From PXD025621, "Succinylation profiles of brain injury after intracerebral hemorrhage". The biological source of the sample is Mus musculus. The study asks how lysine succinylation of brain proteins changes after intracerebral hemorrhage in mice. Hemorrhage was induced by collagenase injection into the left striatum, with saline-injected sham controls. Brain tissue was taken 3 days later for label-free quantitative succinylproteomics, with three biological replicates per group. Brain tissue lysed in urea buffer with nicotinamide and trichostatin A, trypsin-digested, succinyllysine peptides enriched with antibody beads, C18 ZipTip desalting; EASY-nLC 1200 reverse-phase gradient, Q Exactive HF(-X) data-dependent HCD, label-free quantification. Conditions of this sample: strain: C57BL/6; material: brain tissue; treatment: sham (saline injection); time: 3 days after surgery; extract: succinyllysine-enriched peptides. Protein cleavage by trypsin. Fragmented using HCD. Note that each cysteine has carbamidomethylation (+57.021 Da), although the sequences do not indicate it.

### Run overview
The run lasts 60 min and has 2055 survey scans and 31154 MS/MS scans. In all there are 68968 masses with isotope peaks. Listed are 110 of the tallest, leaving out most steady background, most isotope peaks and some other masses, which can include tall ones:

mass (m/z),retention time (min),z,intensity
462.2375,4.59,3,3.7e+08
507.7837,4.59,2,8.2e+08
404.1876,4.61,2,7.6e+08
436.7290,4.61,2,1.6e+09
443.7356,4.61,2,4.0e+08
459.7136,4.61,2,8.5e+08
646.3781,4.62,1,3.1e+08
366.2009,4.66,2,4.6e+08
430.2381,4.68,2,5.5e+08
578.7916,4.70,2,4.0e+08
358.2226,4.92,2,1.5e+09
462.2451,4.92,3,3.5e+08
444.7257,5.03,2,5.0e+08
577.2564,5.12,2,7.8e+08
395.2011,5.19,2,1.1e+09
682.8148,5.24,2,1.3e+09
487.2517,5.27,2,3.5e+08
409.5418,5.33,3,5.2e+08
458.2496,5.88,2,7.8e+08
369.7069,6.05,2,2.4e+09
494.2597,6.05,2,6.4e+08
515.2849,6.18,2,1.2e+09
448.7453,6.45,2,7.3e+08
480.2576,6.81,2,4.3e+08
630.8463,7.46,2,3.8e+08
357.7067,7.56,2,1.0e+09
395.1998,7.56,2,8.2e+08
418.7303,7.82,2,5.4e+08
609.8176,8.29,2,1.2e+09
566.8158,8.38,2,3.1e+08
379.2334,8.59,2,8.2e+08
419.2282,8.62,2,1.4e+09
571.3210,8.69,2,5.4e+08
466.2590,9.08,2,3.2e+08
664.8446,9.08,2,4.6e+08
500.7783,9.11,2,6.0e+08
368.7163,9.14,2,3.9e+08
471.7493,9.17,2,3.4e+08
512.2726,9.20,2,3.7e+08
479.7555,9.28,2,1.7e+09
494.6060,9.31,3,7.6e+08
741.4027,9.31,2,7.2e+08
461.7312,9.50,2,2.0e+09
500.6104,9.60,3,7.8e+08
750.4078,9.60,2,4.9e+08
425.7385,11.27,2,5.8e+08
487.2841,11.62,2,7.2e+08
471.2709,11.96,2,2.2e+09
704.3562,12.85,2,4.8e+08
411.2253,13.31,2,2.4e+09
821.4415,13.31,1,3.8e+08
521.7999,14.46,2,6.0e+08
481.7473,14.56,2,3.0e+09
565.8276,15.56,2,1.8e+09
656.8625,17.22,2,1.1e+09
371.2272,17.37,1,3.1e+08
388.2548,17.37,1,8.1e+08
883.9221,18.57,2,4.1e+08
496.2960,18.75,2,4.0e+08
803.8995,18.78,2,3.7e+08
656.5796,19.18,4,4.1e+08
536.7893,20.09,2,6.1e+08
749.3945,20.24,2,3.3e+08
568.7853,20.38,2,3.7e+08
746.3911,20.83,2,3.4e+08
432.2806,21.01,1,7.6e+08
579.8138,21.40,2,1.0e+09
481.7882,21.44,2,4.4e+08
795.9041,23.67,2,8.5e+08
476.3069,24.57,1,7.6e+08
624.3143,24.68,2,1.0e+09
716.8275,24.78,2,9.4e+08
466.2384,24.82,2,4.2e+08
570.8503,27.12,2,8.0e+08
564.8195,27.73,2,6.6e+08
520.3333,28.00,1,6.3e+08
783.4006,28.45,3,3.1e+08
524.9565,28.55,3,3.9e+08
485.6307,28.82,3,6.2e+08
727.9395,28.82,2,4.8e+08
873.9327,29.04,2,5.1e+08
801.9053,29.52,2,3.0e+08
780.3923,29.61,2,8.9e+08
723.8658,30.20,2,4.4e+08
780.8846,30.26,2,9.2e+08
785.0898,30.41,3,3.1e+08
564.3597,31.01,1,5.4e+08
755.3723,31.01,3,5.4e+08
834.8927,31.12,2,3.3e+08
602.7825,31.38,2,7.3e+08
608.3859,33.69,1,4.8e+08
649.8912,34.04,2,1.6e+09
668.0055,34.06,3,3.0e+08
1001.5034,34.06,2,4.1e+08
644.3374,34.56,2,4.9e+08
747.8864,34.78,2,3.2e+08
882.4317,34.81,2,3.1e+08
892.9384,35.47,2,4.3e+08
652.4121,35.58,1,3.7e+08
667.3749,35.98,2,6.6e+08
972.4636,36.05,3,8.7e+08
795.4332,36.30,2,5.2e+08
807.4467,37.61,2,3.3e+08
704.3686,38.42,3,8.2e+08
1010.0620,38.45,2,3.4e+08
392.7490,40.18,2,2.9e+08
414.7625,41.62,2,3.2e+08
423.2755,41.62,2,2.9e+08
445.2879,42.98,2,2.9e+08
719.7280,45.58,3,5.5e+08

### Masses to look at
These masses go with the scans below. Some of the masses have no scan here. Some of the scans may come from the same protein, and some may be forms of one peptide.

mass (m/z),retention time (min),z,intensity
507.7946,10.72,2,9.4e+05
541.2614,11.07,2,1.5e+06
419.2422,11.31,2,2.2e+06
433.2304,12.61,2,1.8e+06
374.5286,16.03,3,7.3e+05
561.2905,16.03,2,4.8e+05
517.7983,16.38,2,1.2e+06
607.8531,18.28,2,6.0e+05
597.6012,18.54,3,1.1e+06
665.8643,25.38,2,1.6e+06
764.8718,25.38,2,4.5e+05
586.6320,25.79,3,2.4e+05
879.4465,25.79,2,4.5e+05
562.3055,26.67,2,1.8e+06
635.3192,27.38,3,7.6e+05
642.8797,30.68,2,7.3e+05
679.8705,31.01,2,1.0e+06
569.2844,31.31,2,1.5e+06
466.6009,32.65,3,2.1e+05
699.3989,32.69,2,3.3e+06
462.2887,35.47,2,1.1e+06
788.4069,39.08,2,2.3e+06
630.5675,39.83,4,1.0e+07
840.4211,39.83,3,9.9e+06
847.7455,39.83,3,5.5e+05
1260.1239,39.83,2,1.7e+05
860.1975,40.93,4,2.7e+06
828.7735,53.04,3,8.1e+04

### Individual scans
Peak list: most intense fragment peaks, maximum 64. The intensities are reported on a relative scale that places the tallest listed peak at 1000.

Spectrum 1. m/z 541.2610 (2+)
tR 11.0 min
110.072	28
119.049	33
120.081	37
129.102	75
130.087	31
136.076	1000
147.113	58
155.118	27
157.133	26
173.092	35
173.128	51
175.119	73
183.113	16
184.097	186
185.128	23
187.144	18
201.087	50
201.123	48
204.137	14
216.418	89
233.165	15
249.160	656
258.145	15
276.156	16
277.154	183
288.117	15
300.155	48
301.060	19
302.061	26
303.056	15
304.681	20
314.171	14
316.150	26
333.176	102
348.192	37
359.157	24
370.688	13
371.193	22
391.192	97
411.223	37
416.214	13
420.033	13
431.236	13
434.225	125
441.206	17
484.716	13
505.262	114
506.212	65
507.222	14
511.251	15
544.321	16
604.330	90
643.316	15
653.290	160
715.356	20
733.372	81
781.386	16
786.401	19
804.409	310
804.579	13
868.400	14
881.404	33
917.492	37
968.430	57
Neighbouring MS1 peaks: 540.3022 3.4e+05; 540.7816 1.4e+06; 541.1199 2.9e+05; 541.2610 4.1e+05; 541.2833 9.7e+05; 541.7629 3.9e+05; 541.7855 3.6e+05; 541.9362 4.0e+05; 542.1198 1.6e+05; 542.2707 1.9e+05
Shortlist:
1. LSK[Succinyl]FDSER (prob. 0.99)
Source protein: AP-2 complex subunit mu (Ap2m1, P84091)
Annotated peaks:
mz,ion
120.08,Imm-F
173.13,a2
175.12,y1
183.11,b2-H2O
201.12,b2
391.19,y3
411.22,b3-H2O
441.21,y6^2+
484.72,y7^2+
506.21,y4
653.29,y5
881.40,y6
968.43,y7

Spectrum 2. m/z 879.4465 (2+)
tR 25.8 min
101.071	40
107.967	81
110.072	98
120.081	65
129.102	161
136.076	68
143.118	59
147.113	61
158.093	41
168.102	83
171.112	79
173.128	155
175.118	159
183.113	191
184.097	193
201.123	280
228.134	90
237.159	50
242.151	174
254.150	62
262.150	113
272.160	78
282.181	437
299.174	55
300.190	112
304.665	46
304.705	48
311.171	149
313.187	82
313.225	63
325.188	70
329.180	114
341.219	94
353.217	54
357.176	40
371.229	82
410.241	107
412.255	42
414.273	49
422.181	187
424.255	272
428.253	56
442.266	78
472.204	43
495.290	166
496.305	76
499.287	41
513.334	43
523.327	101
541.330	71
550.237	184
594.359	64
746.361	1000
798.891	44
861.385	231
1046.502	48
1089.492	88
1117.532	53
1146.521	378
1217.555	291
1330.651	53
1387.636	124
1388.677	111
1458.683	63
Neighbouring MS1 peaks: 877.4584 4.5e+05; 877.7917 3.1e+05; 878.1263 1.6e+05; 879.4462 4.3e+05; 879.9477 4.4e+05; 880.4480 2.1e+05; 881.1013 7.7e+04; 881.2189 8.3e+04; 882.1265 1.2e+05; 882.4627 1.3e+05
Shortlist:
1. VTVAGLAGK[Succinyl]DPVQCSR (prob. 0.99)
Source protein: Parkinson disease protein 7 homolog (Park7, Q99LX0)
Annotated peaks:
mz,ion
101.07,Imm-Q
143.12,VA-CO internal
158.09,y1-NH3
171.11,VA internal
173.13,a2
175.12,y1
183.11,b2-H2O
201.12,b2
228.13,VQ internal
242.15,AGL internal
254.15,TVA-H2O internal
262.15,y2
272.16,TVA internal
282.18,b3-H2O
300.19,b3
313.19,AGLA internal
325.19,PVQ internal
329.18,TVAG internal
341.22,VAGL internal
353.22,b4-H2O
357.18,AGK[Succinyl] internal
371.23,b4
410.24,b5-H2O
422.18,y3
428.25,b5
472.20,AGK[Succinyl]D internal
513.33,a6
523.33,b6-H2O
541.33,b6
550.24,y4
594.36,b7-H2O
746.36,y6
861.39,y7
1089.49,y8
1146.52,y9
1217.56,y10
1330.65,y11
1458.68,y13

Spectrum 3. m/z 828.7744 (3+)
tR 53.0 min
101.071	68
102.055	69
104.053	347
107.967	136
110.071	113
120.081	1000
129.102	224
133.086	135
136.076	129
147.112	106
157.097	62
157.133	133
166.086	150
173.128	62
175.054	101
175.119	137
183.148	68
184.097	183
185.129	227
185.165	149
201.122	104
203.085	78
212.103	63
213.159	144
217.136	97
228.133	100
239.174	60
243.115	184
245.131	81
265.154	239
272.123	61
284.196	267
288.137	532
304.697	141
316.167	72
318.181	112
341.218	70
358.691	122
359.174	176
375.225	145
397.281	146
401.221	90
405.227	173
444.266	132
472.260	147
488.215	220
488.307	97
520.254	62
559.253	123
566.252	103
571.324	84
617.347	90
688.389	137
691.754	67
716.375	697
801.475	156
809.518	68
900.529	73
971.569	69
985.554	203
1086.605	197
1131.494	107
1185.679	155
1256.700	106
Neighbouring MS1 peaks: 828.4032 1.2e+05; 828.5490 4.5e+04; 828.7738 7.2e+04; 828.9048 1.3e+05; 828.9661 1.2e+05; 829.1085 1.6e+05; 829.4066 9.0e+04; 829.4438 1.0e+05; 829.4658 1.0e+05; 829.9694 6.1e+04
Shortlist:
1. ALVILAK[Succinyl]GAEEMETVIPVDVMR (prob. 0.90)
Source protein: Parkinson disease protein 7 homolog (Park7, Q99LX0)
Annotated peaks:
mz,ion
102.06,Imm-E
104.05,Imm-M
157.13,a2
175.12,y1
185.13,b2
284.20,b3
358.69,y6^2+
397.28,b4
405.23,y3
520.25,y4
716.38,y6
809.52,b7

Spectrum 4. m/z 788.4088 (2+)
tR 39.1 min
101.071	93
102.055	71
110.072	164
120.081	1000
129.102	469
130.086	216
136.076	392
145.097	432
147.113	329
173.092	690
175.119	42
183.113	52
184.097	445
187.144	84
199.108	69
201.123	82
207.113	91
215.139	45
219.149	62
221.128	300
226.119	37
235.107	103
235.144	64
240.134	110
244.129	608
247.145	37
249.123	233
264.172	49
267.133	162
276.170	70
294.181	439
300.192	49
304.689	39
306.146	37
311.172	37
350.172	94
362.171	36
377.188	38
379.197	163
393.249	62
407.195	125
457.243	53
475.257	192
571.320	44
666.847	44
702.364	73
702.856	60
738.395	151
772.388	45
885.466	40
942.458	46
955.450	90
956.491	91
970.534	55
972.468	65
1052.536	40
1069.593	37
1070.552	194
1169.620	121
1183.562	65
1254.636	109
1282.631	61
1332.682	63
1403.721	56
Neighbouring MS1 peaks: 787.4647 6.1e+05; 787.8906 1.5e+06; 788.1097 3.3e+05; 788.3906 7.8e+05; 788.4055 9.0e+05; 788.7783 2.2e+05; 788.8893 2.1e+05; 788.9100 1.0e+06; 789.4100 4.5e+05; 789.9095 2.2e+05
Shortlist:
1. KDYRGALAYYK[Succinyl]K (prob. 0.40)
2. none of these (prob. 0.60)
Source protein: RNA polymerase-associated protein CTR9 homolog (Ctr9, Q62018), if the peptide is right
Annotated peaks:
mz,ion
129.10,y1-H2O
130.09,y1-NH3
136.08,Imm-Y
147.11,y1
226.12,b2-H2O
244.13,b2
379.20,a3
407.20,b3
666.85,y10^2+
772.39,y5
885.47,y6
956.49,y7
1169.62,y9
1183.56,b10-H2O
1332.68,y10

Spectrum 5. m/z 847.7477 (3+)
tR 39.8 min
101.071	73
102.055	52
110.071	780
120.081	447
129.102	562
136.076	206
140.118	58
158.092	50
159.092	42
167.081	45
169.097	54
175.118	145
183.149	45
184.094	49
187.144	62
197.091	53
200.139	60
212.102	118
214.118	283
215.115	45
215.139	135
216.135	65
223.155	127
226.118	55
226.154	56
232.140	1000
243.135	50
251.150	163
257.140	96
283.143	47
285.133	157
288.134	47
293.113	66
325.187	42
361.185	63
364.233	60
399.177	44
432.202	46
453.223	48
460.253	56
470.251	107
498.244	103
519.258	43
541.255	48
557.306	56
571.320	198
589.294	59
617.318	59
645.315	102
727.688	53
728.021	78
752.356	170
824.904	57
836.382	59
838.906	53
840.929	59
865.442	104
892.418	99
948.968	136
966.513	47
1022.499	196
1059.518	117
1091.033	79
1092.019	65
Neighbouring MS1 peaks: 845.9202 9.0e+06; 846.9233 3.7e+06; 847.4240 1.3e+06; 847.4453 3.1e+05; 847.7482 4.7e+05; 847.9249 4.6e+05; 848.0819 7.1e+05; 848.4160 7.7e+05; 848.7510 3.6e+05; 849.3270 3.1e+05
Shortlist:
1. VNFHFILFNNVDGHLYELDGR with a sodium ion in place of a proton (+21.982 Da); the site is not settled (prob. 0.90)
Source protein: Ubiquitin carboxyl-terminal hydrolase isozyme L1 (Uchl1, Q9R0P9)
Annotated peaks:
mz,ion
102.06,Imm-E
110.07,Imm-H
120.08,Imm-F
136.08,Imm-Y
158.09,y1-NH3
175.12,y1
197.09,b2-NH3
214.12,b2
215.12,y2-NH3
215.14,EL-CO internal
223.16,HL-CO internal
232.14,y2
243.14,EL internal
251.15,HL internal
257.14,FH-CO internal
285.13,FH internal
293.11,YE internal
361.19,b3
399.18,NFH internal
432.20,FHF internal
460.25,y4
470.25,a4
498.24,b4
589.29,y5
617.32,a5
645.32,b5
727.69,y18^3+
728.02,y18^3+ isotope
752.36,y6
838.91,b14^2+
865.44,y7
892.42,y15^2+
948.97,y16^2+
1022.50,y17^2+
1059.52,y9
1091.03,y18^2+

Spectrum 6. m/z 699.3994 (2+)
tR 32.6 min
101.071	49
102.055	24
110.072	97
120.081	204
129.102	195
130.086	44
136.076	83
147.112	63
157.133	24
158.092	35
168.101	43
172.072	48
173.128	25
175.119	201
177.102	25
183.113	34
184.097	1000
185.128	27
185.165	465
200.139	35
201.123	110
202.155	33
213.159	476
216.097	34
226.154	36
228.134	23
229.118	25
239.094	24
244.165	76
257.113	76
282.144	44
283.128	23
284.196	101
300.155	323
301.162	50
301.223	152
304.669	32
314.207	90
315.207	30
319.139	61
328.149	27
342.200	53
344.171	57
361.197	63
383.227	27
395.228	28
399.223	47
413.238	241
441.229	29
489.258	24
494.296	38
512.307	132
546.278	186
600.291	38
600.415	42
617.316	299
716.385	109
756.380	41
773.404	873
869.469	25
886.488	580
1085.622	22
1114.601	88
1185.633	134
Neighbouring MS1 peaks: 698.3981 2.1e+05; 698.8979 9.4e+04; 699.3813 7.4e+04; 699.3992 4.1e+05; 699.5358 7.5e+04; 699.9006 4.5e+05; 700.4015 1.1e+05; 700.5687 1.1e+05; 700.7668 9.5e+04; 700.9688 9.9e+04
Shortlist:
1. VLAK[Succinyl]LGVAGQWR (prob. 0.99)
Source protein: Ubiquitin carboxyl-terminal hydrolase isozyme L1 (Uchl1, Q9R0P9)
Annotated peaks:
mz,ion
101.07,Imm-Q
157.13,LA-CO internal
158.09,y1-NH3
175.12,y1
185.13,LA internal
185.17,a2
213.16,b2
228.13,GVA internal
284.20,b3
300.16,AK[Succinyl] internal
314.21,K[Succinyl]L-CO internal
342.20,K[Succinyl]L internal
344.17,y2-NH3
361.20,y2
399.22,K[Succinyl]LG internal
413.24,LAK[Succinyl] internal
489.26,y3
494.30,b4-H2O
512.31,b4
546.28,y4
600.29,y5-NH3
617.32,y5
716.39,y6
756.38,y7-NH3
773.40,y7
869.47,y8-NH3
886.49,y8
1114.60,y9
1185.63,y10

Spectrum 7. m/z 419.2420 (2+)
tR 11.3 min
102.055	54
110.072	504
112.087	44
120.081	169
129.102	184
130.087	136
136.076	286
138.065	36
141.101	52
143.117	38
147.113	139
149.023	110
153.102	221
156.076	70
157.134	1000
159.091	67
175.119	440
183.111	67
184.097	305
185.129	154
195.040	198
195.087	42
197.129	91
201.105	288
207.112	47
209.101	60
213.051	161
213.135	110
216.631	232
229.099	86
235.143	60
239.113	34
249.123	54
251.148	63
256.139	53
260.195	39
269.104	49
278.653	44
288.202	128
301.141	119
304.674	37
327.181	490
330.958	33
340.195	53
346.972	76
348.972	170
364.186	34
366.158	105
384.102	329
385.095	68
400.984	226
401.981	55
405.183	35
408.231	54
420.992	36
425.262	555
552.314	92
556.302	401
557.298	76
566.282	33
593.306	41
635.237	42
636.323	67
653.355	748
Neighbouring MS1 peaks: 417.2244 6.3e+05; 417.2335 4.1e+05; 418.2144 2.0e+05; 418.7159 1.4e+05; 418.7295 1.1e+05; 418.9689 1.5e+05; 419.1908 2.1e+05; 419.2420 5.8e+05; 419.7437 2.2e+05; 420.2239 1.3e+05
Shortlist:
1. ALPMHIR (prob. 0.80)
2. none of these (prob. 0.20)
Source protein: Beta-lactoglobulin (LGB, P02754, Bos taurus), a common contaminant, if the peptide is right
Annotated peaks:
mz,ion
110.07,Imm-H
112.09,Imm-R-NH3
157.13,a2
175.12,y1
185.13,b2
201.11,PM-CO internal
229.10,PM internal
269.10,MH internal
278.65,y4^2+
288.20,y2
327.18,y5^2+
366.16,PMH internal
408.23,y3-NH3
425.26,y3
556.30,y4
636.32,y5-NH3
653.36,y5

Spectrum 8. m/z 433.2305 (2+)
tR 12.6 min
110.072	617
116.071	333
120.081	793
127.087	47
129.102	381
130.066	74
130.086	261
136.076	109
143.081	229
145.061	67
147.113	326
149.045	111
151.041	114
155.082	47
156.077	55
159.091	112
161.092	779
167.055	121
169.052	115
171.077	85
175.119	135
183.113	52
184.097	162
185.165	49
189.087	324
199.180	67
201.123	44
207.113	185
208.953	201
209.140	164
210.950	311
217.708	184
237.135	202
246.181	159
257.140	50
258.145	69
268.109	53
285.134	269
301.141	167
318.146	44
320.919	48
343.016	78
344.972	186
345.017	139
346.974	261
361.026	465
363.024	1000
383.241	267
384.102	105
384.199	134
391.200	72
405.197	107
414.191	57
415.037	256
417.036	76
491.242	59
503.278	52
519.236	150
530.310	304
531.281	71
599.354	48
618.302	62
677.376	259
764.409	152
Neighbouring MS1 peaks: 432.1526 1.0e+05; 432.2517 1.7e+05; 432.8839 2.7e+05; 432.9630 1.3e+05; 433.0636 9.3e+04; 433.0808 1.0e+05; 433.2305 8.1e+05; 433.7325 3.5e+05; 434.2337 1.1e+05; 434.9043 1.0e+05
Shortlist:
1. TSFFHVK (prob. 0.99)
Source protein: AP-2 complex subunit mu (Ap2m1, P84091)
Annotated peaks:
mz,ion
110.07,Imm-H
120.08,Imm-F
129.10,y1-H2O
130.09,y1-NH3
147.11,y1
161.09,a2
171.08,b2-H2O
189.09,b2
246.18,y2
318.15,b3-H2O
383.24,y3
519.24,SFFH internal
530.31,y4
677.38,y5
764.41,y6

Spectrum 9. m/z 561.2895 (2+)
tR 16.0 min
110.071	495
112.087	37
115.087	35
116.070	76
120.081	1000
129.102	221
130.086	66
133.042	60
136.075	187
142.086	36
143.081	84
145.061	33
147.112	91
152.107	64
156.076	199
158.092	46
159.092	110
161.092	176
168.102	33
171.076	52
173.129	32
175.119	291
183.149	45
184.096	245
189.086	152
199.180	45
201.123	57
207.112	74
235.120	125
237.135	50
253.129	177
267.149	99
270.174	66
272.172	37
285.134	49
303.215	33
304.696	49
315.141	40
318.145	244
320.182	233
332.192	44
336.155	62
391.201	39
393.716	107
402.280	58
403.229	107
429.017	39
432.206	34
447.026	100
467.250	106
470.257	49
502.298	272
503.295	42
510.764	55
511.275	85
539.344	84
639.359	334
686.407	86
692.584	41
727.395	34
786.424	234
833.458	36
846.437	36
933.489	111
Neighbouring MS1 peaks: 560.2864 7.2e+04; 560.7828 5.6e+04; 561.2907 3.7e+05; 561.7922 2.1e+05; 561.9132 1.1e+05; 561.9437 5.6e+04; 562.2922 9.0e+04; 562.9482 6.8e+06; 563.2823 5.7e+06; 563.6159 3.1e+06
Relative to scan 8, this peptide measures about 256.12 Da heavier. Recurring here: that scan's b2. Shifted by that mass: scan 8's y1 to 403.23 (y2 here), y2 to 502.30 (y3 here), y3 to 639.36 (y4 here), y4 to 786.42 (y5 here), y5 to 933.49 (y6 here).
Shortlist:
1. TSFFHVK[Succinyl]R (prob. 0.99)
Source protein: AP-2 complex subunit mu (Ap2m1, P84091)
Annotated peaks:
mz,ion
110.07,Imm-H
112.09,Imm-R-NH3
120.08,Imm-F
158.09,y1-NH3
161.09,a2
171.08,b2-H2O
175.12,y1
189.09,b2
237.14,HV internal
285.13,FH internal
318.15,b3-H2O
320.18,y4^2+
336.16,b3
393.72,y5^2+
403.23,y2
467.25,y6^2+
502.30,y3
510.76,y7^2+
639.36,y4
786.42,y5
933.49,y6

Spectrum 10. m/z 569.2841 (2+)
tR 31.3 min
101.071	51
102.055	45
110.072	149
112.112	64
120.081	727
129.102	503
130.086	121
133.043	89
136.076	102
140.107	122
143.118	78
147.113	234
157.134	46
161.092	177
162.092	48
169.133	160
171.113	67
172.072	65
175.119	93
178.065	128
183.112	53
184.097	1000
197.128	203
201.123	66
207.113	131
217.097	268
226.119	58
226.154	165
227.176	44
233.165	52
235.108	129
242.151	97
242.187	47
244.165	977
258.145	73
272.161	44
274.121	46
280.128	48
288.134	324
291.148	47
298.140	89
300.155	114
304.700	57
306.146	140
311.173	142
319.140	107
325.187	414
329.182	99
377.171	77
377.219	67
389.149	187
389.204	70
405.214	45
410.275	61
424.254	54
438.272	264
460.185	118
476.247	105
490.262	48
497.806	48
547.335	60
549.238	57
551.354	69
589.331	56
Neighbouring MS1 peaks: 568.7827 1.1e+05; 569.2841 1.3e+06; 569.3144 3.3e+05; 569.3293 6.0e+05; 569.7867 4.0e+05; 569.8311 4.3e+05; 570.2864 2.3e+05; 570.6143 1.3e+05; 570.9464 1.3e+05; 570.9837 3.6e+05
Shortlist:
1. FSAVALCK[Succinyl]AA (prob. 0.99)
Source protein: Ubiquitin carboxyl-terminal hydrolase isozyme L1 (Uchl1, Q9R0P9)
Annotated peaks:
mz,ion
120.08,Imm-F
133.04,Imm-C(cam)
161.09,y2
207.11,a2
217.10,b2-H2O
235.11,b2
242.15,AVA internal
258.15,SAV internal
288.13,b3-H2O
306.15,b3
329.18,SAVA internal
377.22,a4
389.20,y3
405.21,b4
460.19,CK[Succinyl]A internal
476.25,b5
549.24,y4
589.33,b6

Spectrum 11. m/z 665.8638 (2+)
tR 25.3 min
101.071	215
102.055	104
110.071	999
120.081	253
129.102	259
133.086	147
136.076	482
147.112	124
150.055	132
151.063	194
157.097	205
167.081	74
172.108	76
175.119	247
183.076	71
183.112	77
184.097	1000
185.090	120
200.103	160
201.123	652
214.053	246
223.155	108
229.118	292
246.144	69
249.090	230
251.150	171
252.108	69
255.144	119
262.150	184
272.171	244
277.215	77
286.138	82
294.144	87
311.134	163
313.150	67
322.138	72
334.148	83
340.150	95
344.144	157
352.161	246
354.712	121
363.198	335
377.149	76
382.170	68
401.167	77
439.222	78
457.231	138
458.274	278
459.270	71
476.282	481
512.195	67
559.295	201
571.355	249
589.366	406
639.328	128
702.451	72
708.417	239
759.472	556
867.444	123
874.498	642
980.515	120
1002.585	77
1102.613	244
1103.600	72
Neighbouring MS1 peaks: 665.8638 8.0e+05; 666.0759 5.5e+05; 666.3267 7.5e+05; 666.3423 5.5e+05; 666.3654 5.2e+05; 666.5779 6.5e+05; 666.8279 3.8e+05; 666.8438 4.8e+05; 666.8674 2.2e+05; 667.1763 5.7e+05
Shortlist:
1. VEK[Succinyl]DGLILTSR (prob. 0.99)
Source protein: Parkinson disease protein 7 homolog (Park7, Q99LX0)
Annotated peaks:
mz,ion
102.06,Imm-E
175.12,y1
201.12,a2
229.12,b2
262.15,y2
286.14,DGL internal
363.20,y3
401.17,K[Succinyl]DG internal
439.22,b3-H2O
457.23,b3
458.27,y4-H2O
476.28,y4
571.36,y5-H2O
589.37,y5
702.45,y6
759.47,y7
874.50,y8
1102.61,y9

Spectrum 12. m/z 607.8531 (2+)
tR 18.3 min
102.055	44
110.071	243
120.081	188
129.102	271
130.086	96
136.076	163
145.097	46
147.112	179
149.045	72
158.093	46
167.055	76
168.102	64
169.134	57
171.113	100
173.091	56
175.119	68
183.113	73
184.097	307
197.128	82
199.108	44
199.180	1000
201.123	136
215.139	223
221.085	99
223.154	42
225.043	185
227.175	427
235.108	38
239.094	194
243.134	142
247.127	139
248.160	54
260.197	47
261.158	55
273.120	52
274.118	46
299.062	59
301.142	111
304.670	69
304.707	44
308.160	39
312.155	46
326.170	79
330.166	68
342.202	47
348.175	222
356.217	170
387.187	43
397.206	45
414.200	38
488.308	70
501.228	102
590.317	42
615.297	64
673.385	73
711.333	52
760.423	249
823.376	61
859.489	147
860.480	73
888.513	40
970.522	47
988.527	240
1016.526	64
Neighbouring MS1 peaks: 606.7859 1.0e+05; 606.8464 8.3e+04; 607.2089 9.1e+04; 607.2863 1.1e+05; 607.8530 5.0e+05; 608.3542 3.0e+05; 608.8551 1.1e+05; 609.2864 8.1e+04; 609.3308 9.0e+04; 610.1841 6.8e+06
Shortlist:
1. IIEVSGQK[Succinyl]IK (prob. 0.99)
Source protein: Ras-related protein Rab-14 (Rab14, Q91V41)
Annotated peaks:
mz,ion
102.06,Imm-E
129.10,y1-H2O
130.09,y1-NH3
147.11,y1
199.18,a2
227.18,b2
260.20,y2
273.12,SGQ internal
342.20,IEV internal
356.22,b3
414.20,GQK[Succinyl] internal
488.31,y3
501.23,SGQK[Succinyl] internal
673.39,y5
760.42,y6
859.49,y7
970.52,y8-H2O
988.53,y8

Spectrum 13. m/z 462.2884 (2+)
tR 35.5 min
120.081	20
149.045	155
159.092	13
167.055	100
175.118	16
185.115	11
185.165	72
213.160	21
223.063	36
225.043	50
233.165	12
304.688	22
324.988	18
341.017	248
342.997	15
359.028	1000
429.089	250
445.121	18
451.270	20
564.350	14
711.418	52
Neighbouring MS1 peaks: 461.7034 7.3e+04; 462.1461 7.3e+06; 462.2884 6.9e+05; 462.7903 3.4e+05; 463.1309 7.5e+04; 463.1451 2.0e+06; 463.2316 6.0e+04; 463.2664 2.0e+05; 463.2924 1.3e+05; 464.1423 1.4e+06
Shortlist:
1. LVFIIYR (prob. 0.85)
2. none of these (prob. 0.15)
Source protein: Adhesion G protein-coupled receptor L2 (Adgrl2, Q8JZZ7)
Annotated peaks:
mz,ion
120.08,Imm-F
175.12,y1
185.17,a2
213.16,b2
451.27,y3
564.35,y4
711.42,y5

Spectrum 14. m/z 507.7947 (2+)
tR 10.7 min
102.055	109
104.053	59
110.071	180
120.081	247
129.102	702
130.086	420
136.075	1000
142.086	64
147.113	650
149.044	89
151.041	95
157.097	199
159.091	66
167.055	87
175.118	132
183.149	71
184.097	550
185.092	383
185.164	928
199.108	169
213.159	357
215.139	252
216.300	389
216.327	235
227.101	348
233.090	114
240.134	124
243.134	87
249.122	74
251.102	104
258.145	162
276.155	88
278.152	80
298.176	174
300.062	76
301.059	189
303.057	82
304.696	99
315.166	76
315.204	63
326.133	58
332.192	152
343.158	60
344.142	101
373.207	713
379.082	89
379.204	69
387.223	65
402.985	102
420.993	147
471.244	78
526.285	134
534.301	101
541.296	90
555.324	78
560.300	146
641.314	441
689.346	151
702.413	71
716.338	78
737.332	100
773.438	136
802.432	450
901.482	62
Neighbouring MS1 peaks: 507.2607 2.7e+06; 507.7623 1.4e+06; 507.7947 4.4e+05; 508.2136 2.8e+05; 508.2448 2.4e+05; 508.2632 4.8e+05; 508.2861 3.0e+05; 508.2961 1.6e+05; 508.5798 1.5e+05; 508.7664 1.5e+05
Shortlist:
1. IVIEK[Succinyl]QGK (prob. 0.98)
Source protein: AP-2 complex subunit mu (Ap2m1, P84091)
Annotated peaks:
mz,ion
102.06,Imm-E
129.10,y1-H2O
130.09,y1-NH3
147.11,y1
185.16,a2
213.16,b2
315.17,y3-NH3
332.19,y3
471.24,IEK[Succinyl] internal
560.30,y4
689.35,y5
802.43,y6

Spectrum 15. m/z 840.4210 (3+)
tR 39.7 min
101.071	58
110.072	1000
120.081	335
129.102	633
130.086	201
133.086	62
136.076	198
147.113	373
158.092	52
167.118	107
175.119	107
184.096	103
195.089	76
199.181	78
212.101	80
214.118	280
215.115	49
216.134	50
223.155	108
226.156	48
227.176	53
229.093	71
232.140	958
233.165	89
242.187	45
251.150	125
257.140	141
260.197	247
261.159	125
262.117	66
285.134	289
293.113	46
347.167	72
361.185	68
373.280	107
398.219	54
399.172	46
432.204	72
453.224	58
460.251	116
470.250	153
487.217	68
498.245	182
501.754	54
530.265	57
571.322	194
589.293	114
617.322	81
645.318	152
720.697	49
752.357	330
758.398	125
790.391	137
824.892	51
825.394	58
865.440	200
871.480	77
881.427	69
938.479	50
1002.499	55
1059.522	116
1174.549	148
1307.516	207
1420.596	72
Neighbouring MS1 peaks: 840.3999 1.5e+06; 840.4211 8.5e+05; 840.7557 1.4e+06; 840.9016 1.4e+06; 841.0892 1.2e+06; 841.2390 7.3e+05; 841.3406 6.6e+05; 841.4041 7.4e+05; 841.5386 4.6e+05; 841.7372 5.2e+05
Compared with scan 5, this peptide measures about 21.98 Da lighter. Shared peaks include that scan's b5, y1, y2, y4, y5, y6, y7 and y9. Shifted by that mass, divided by the ion's charge: scan 5's y15^2+ to 881.43.
Shortlist:
1. VNFHFILFNNVDGHLYELDGR (prob. 0.99)
Source protein: Ubiquitin carboxyl-terminal hydrolase isozyme L1 (Uchl1, Q9R0P9)
Annotated peaks:
mz,ion
110.07,Imm-H
120.08,Imm-F
136.08,Imm-Y
158.09,y1-NH3
175.12,y1
195.09,GH internal
199.18,IL-CO internal
214.12,b2
215.12,y2-NH3
223.16,HL-CO internal
227.18,IL internal
229.09,NN internal
232.14,y2
233.17,FI-CO internal
251.15,HL internal
257.14,FH-CO internal
261.16,FI internal
262.12,NF internal
285.13,FH internal
293.11,YE internal
347.17,y3
361.19,b3
398.22,HFI internal
432.20,FHF internal
460.25,y4
470.25,a4
498.25,b4
501.75,y8^2+
530.27,y9^2+
589.29,y5
617.32,a5
645.32,b5
752.36,y6
758.40,b6
824.89,y14^2+
825.39,y14^2+ isotope
865.44,y7
871.48,b7
881.43,y15^2+
1002.50,y8
1059.52,y9
1174.55,y10

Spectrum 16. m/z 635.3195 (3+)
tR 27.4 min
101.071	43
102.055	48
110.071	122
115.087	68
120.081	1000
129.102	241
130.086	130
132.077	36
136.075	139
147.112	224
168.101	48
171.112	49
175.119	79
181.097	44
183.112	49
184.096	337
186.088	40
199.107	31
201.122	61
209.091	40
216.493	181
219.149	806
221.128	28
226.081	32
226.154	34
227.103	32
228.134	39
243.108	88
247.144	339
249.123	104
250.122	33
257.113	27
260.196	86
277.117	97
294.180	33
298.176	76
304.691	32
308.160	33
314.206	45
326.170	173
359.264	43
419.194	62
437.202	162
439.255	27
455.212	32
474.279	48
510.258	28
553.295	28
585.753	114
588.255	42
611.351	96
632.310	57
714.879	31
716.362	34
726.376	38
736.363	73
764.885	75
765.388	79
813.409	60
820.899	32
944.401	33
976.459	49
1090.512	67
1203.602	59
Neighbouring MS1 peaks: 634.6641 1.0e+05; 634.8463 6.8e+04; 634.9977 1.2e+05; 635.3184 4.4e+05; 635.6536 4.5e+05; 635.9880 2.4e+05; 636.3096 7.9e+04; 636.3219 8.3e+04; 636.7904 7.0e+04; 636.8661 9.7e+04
Shortlist:
1. VFEPK[Succinyl]LNYSDHDVIK (prob. 0.99)
Source protein: AP-2 complex subunit mu (Ap2m1, P84091)
Annotated peaks:
mz,ion
102.06,Imm-E
110.07,Imm-H
120.08,Imm-F
129.10,y1-H2O
130.09,y1-NH3
136.08,Imm-Y
147.11,y1
199.11,EP-CO internal
209.09,EP-H2O internal
219.15,a2
227.10,EP internal
228.13,LN internal
247.14,b2
249.12,FE-CO internal
260.20,y2
277.12,FE internal
298.18,PK[Succinyl]-CO internal
326.17,PK[Succinyl] internal
359.26,y3
437.20,EPK[Succinyl]-H2O internal
439.26,PK[Succinyl]L internal
455.21,EPK[Succinyl] internal
510.26,y12^3+
553.30,PK[Succinyl]LN internal
611.35,y5
716.36,y11^2+
726.38,y6
764.89,y12^2+
765.39,y12^2+ isotope
813.41,y7
820.90,y13-NH3^2+
1090.51,y9
1203.60,y10

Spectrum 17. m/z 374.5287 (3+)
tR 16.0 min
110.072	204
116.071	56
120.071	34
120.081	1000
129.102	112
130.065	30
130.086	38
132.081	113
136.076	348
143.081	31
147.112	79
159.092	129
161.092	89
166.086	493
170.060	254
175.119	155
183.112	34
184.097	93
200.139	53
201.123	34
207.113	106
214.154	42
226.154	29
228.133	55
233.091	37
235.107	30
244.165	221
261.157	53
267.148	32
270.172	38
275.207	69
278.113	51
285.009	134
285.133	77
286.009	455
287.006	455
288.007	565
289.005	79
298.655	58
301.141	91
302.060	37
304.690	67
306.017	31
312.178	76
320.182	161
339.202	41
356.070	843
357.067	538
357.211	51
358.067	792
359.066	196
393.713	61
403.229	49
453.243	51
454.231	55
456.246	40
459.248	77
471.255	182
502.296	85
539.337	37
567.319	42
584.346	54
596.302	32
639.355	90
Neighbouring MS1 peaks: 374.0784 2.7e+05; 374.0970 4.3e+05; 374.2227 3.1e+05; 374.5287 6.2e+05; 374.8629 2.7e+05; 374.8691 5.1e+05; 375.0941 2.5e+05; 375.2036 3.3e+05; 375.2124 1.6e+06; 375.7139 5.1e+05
The same neutral mass as scan 9, at another charge and at about the same time. The peaks in common include scan 9's y1, y2, y3, y4, y4^2+ and y5^2+.
Shortlist:
1. TSFFHVK[Succinyl]R (prob. 0.99)
Source protein: AP-2 complex subunit mu (Ap2m1, P84091)
Annotated peaks:
mz,ion
110.07,Imm-H
120.08,Imm-F
161.09,a2
175.12,y1
320.18,y4^2+
393.71,y5^2+
403.23,y2
502.30,y3
639.36,y4

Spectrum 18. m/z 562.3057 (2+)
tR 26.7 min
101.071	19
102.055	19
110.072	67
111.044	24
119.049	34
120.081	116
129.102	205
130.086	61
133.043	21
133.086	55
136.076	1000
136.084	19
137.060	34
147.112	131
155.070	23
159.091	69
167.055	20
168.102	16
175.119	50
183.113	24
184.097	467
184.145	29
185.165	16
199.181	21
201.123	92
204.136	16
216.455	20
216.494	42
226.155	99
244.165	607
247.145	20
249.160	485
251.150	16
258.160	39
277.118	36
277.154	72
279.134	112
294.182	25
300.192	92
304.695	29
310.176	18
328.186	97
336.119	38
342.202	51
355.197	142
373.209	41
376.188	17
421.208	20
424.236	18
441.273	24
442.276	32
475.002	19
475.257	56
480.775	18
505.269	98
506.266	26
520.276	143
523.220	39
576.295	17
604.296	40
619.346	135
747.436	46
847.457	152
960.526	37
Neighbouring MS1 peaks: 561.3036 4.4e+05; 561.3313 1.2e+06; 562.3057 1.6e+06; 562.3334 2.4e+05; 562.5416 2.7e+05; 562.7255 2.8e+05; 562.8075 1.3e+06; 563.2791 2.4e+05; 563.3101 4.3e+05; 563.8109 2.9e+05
Shortlist:
1. YLK[Succinyl]VFEPK (prob. 0.99)
Source protein: AP-2 complex subunit mu (Ap2m1, P84091)
Annotated peaks:
mz,ion
102.06,Imm-E
120.08,Imm-F
129.10,y1-H2O
130.09,y1-NH3
136.08,Imm-Y
147.11,y1
226.16,y2-H2O
244.17,y2
247.15,VF internal
249.16,a2
277.12,FE internal
277.15,b2
300.19,K[Succinyl]V-CO internal
310.18,y5^2+
328.19,K[Succinyl]V internal
342.20,LK[Succinyl] internal
355.20,y3-H2O
373.21,y3
376.19,VFE internal
424.24,y6^2+
441.27,LK[Succinyl]V internal
475.26,K[Succinyl]VF internal
480.78,y7^2+
505.27,b3
520.28,y4
604.30,K[Succinyl]VFE internal
619.35,y5
847.46,y6

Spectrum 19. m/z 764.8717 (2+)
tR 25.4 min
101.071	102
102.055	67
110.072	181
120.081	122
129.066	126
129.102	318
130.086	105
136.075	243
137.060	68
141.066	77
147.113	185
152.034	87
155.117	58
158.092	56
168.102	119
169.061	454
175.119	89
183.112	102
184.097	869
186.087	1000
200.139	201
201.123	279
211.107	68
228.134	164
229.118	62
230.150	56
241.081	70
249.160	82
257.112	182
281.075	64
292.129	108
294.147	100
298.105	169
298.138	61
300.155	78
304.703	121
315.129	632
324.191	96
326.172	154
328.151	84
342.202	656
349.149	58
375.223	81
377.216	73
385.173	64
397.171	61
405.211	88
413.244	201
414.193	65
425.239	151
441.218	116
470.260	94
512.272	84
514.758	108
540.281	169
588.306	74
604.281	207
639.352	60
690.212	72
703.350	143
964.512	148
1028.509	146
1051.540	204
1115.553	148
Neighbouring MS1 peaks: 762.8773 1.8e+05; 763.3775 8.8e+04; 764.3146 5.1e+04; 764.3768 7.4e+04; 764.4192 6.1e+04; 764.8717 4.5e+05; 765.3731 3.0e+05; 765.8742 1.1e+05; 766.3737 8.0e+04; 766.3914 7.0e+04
Shortlist:
1. GQEVSPK[Succinyl]VYFM[Oxidation]K (prob. 0.99)
Source protein: Ubiquitin carboxyl-terminal hydrolase isozyme L1 (Uchl1, Q9R0P9)
Annotated peaks:
mz,ion
101.07,Imm-Q
102.06,Imm-E
120.08,Imm-F
129.10,y1-H2O
130.09,y1-NH3
136.08,Imm-Y
147.11,y1
158.09,a2
169.06,b2-NH3
186.09,b2
230.15,y2-CH4SO
294.15,y2
298.11,b3-NH3
315.13,b3
377.22,y3-CH4SO
397.17,b4-NH3
414.19,b4
425.24,PK[Succinyl]V internal
441.22,y3
512.27,VSPK[Succinyl] internal
514.76,y7^2+
540.28,y4-CH4SO
588.31,PK[Succinyl]VY internal
604.28,y4
639.35,y5-CH4SO
703.35,y5
964.51,y7-CH4SO
1028.51,y7
1051.54,y8-CH4SO
1115.55,y8

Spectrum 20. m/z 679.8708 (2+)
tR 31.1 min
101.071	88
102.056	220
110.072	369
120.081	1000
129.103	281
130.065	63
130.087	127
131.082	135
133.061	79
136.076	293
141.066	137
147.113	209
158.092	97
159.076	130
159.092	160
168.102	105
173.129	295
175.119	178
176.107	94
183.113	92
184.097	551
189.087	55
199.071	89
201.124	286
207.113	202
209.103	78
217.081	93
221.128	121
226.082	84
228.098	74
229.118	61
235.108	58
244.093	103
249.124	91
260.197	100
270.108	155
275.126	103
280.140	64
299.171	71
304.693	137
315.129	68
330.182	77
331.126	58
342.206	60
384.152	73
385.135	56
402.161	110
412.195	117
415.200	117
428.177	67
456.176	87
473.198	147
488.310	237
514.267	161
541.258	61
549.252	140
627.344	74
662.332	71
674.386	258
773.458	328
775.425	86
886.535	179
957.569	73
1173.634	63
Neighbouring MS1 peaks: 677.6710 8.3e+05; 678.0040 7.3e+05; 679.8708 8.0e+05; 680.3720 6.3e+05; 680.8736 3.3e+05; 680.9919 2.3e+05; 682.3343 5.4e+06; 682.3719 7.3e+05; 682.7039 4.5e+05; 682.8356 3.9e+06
Shortlist:
1. ASENAIVWK[Succinyl]IK (prob. 0.99)
Source protein: AP-2 complex subunit mu (Ap2m1, P84091)
Annotated peaks:
mz,ion
102.06,Imm-E
129.10,y1-H2O
130.09,y1-NH3
131.08,a2
141.07,b2-H2O
147.11,y1
159.08,b2
159.09,Imm-W
260.20,y2
270.11,b3-H2O
299.17,NAI internal
315.13,ENA internal
331.13,SEN internal
384.15,b4-H2O
385.14,b4-NH3
402.16,b4
456.18,b5-NH3
473.20,b5
488.31,y3
514.27,VWK[Succinyl] internal
674.39,y4
773.46,y5
886.54,y6
957.57,y7

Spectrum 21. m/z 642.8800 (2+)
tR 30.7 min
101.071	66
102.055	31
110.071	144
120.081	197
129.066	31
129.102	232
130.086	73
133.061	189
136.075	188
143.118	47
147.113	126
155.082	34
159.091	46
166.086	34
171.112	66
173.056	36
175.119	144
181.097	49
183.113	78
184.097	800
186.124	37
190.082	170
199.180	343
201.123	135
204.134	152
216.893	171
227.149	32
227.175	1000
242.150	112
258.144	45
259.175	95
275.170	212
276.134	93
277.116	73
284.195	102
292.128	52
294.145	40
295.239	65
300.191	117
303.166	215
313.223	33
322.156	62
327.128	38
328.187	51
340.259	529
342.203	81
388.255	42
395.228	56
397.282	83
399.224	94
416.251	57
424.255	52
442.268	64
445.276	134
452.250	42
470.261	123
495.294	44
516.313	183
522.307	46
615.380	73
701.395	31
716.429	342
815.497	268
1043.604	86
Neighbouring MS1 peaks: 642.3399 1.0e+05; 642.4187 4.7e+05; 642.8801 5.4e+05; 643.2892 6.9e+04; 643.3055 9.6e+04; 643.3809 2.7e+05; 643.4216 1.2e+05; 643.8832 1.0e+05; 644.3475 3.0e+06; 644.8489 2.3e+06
Shortlist:
1. AGIK[Succinyl]VTVAGLAGK (prob. 0.99)
Source protein: Parkinson disease protein 7 homolog (Park7, Q99LX0)
Annotated peaks:
mz,ion
101.07,a2
129.07,b2
129.10,y1-H2O
130.09,y1-NH3
147.11,y1
186.12,y2-H2O
204.13,y2
242.15,b3
258.14,y3-NH3
275.17,y3
300.19,VTV internal
388.26,y4
399.22,GIK[Succinyl] internal
442.27,a4
445.28,y5
452.25,b4-H2O
470.26,b4
516.31,y6
522.31,y10^2+
615.38,y7
716.43,y8
815.50,y9
1043.60,y10

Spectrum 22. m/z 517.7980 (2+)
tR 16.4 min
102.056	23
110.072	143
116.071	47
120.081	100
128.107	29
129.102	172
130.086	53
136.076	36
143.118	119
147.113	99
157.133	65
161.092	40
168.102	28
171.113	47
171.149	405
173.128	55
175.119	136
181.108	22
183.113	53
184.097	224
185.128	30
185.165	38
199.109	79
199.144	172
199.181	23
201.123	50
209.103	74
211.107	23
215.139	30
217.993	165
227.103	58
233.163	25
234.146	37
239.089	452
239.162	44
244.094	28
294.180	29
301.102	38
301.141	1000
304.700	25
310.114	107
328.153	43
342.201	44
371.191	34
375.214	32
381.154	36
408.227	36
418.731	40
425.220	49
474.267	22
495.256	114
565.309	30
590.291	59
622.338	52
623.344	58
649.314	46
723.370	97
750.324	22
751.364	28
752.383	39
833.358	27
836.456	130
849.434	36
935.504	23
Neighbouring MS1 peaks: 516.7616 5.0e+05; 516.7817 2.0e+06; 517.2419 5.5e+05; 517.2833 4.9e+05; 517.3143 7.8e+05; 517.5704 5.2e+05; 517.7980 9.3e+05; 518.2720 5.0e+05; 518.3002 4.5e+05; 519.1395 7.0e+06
Shortlist:
1. VVIK[Succinyl]SNFK (prob. 0.90)
Source protein: AP-2 complex subunit mu (Ap2m1, P84091)
Annotated peaks:
mz,ion
120.08,Imm-F
129.10,y1-H2O
130.09,y1-NH3
147.11,y1
171.15,a2
199.14,b2
294.18,y2
408.23,y3
418.73,y6^2+
495.26,y4
723.37,y5
836.46,y6

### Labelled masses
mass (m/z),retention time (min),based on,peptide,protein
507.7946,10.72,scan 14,IVIEK[Succinyl]QGK,Ap2m1
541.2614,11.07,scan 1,LSK[Succinyl]FDSER,Ap2m1
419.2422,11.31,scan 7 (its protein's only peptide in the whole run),ALPMHIR (uncertain),"LGB of Bos taurus, a contaminant, if the peptide is right (rests on one peptide)"
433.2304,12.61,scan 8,TSFFHVK,Ap2m1
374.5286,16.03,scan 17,TSFFHVK[Succinyl]R,Ap2m1
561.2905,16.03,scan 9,TSFFHVK[Succinyl]R,Ap2m1
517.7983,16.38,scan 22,VVIK[Succinyl]SNFK,Ap2m1
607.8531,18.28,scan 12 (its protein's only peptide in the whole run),IIEVSGQK[Succinyl]IK,Rab14 (rests on one peptide)
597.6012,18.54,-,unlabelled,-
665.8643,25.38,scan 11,VEK[Succinyl]DGLILTSR,Park7
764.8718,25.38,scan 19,GQEVSPK[Succinyl]VYFM[Oxidation]K,Uchl1
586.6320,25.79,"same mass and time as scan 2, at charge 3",VTVAGLAGK[Succinyl]DPVQCSR,Park7
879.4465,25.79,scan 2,VTVAGLAGK[Succinyl]DPVQCSR,Park7
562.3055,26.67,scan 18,YLK[Succinyl]VFEPK,Ap2m1
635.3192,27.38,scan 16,VFEPK[Succinyl]LNYSDHDVIK,Ap2m1
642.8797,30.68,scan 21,AGIK[Succinyl]VTVAGLAGK,Park7
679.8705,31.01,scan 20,ASENAIVWK[Succinyl]IK,Ap2m1
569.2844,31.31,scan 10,FSAVALCK[Succinyl]AA,Uchl1
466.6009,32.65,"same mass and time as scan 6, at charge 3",VLAK[Succinyl]LGVAGQWR,Uchl1
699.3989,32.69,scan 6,VLAK[Succinyl]LGVAGQWR,Uchl1
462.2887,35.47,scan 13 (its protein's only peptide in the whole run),LVFIIYR,Adgrl2 (rests on one peptide)
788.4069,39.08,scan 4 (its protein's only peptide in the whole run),KDYRGALAYYK[Succinyl]K (only a guess),"Ctr9, if the peptide is right (rests on one peptide)"
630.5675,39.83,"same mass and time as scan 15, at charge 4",VNFHFILFNNVDGHLYELDGR,Uchl1
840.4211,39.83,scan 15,VNFHFILFNNVDGHLYELDGR,Uchl1
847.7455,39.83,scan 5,"VNFHFILFNNVDGHLYELDGR plus a sodium ion in place of a proton (+21.982 Da), site not determined",Uchl1
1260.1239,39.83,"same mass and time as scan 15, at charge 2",VNFHFILFNNVDGHLYELDGR,Uchl1
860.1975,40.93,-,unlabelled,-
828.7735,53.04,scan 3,ALVILAK[Succinyl]GAEEMETVIPVDVMR,Park7

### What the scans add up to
- Scans 1, 8, 9, 14, 16, 17, 18, 20 and 22: 8 peptides of AP-2 complex subunit mu (Ap2m1, P84091). These scans cover residues 53-60, 220-227, 254-261, 305-312, 346-356 and 403-420 of its 435 residues.
- Scans 2, 3, 11 and 21: 4 peptides of Parkinson disease protein 7 homolog (Park7, Q99LX0). These scans cover residues 6-27, 29-48 and 146-156 of its 189 residues.
- Scans 5, 6, 10, 15 and 19: 4 peptides of Ubiquitin carboxyl-terminal hydrolase isozyme L1 (Uchl1, Q9R0P9). These scans cover residues 16-27, 72-83, 158-178 and 214-223 of its 223 residues.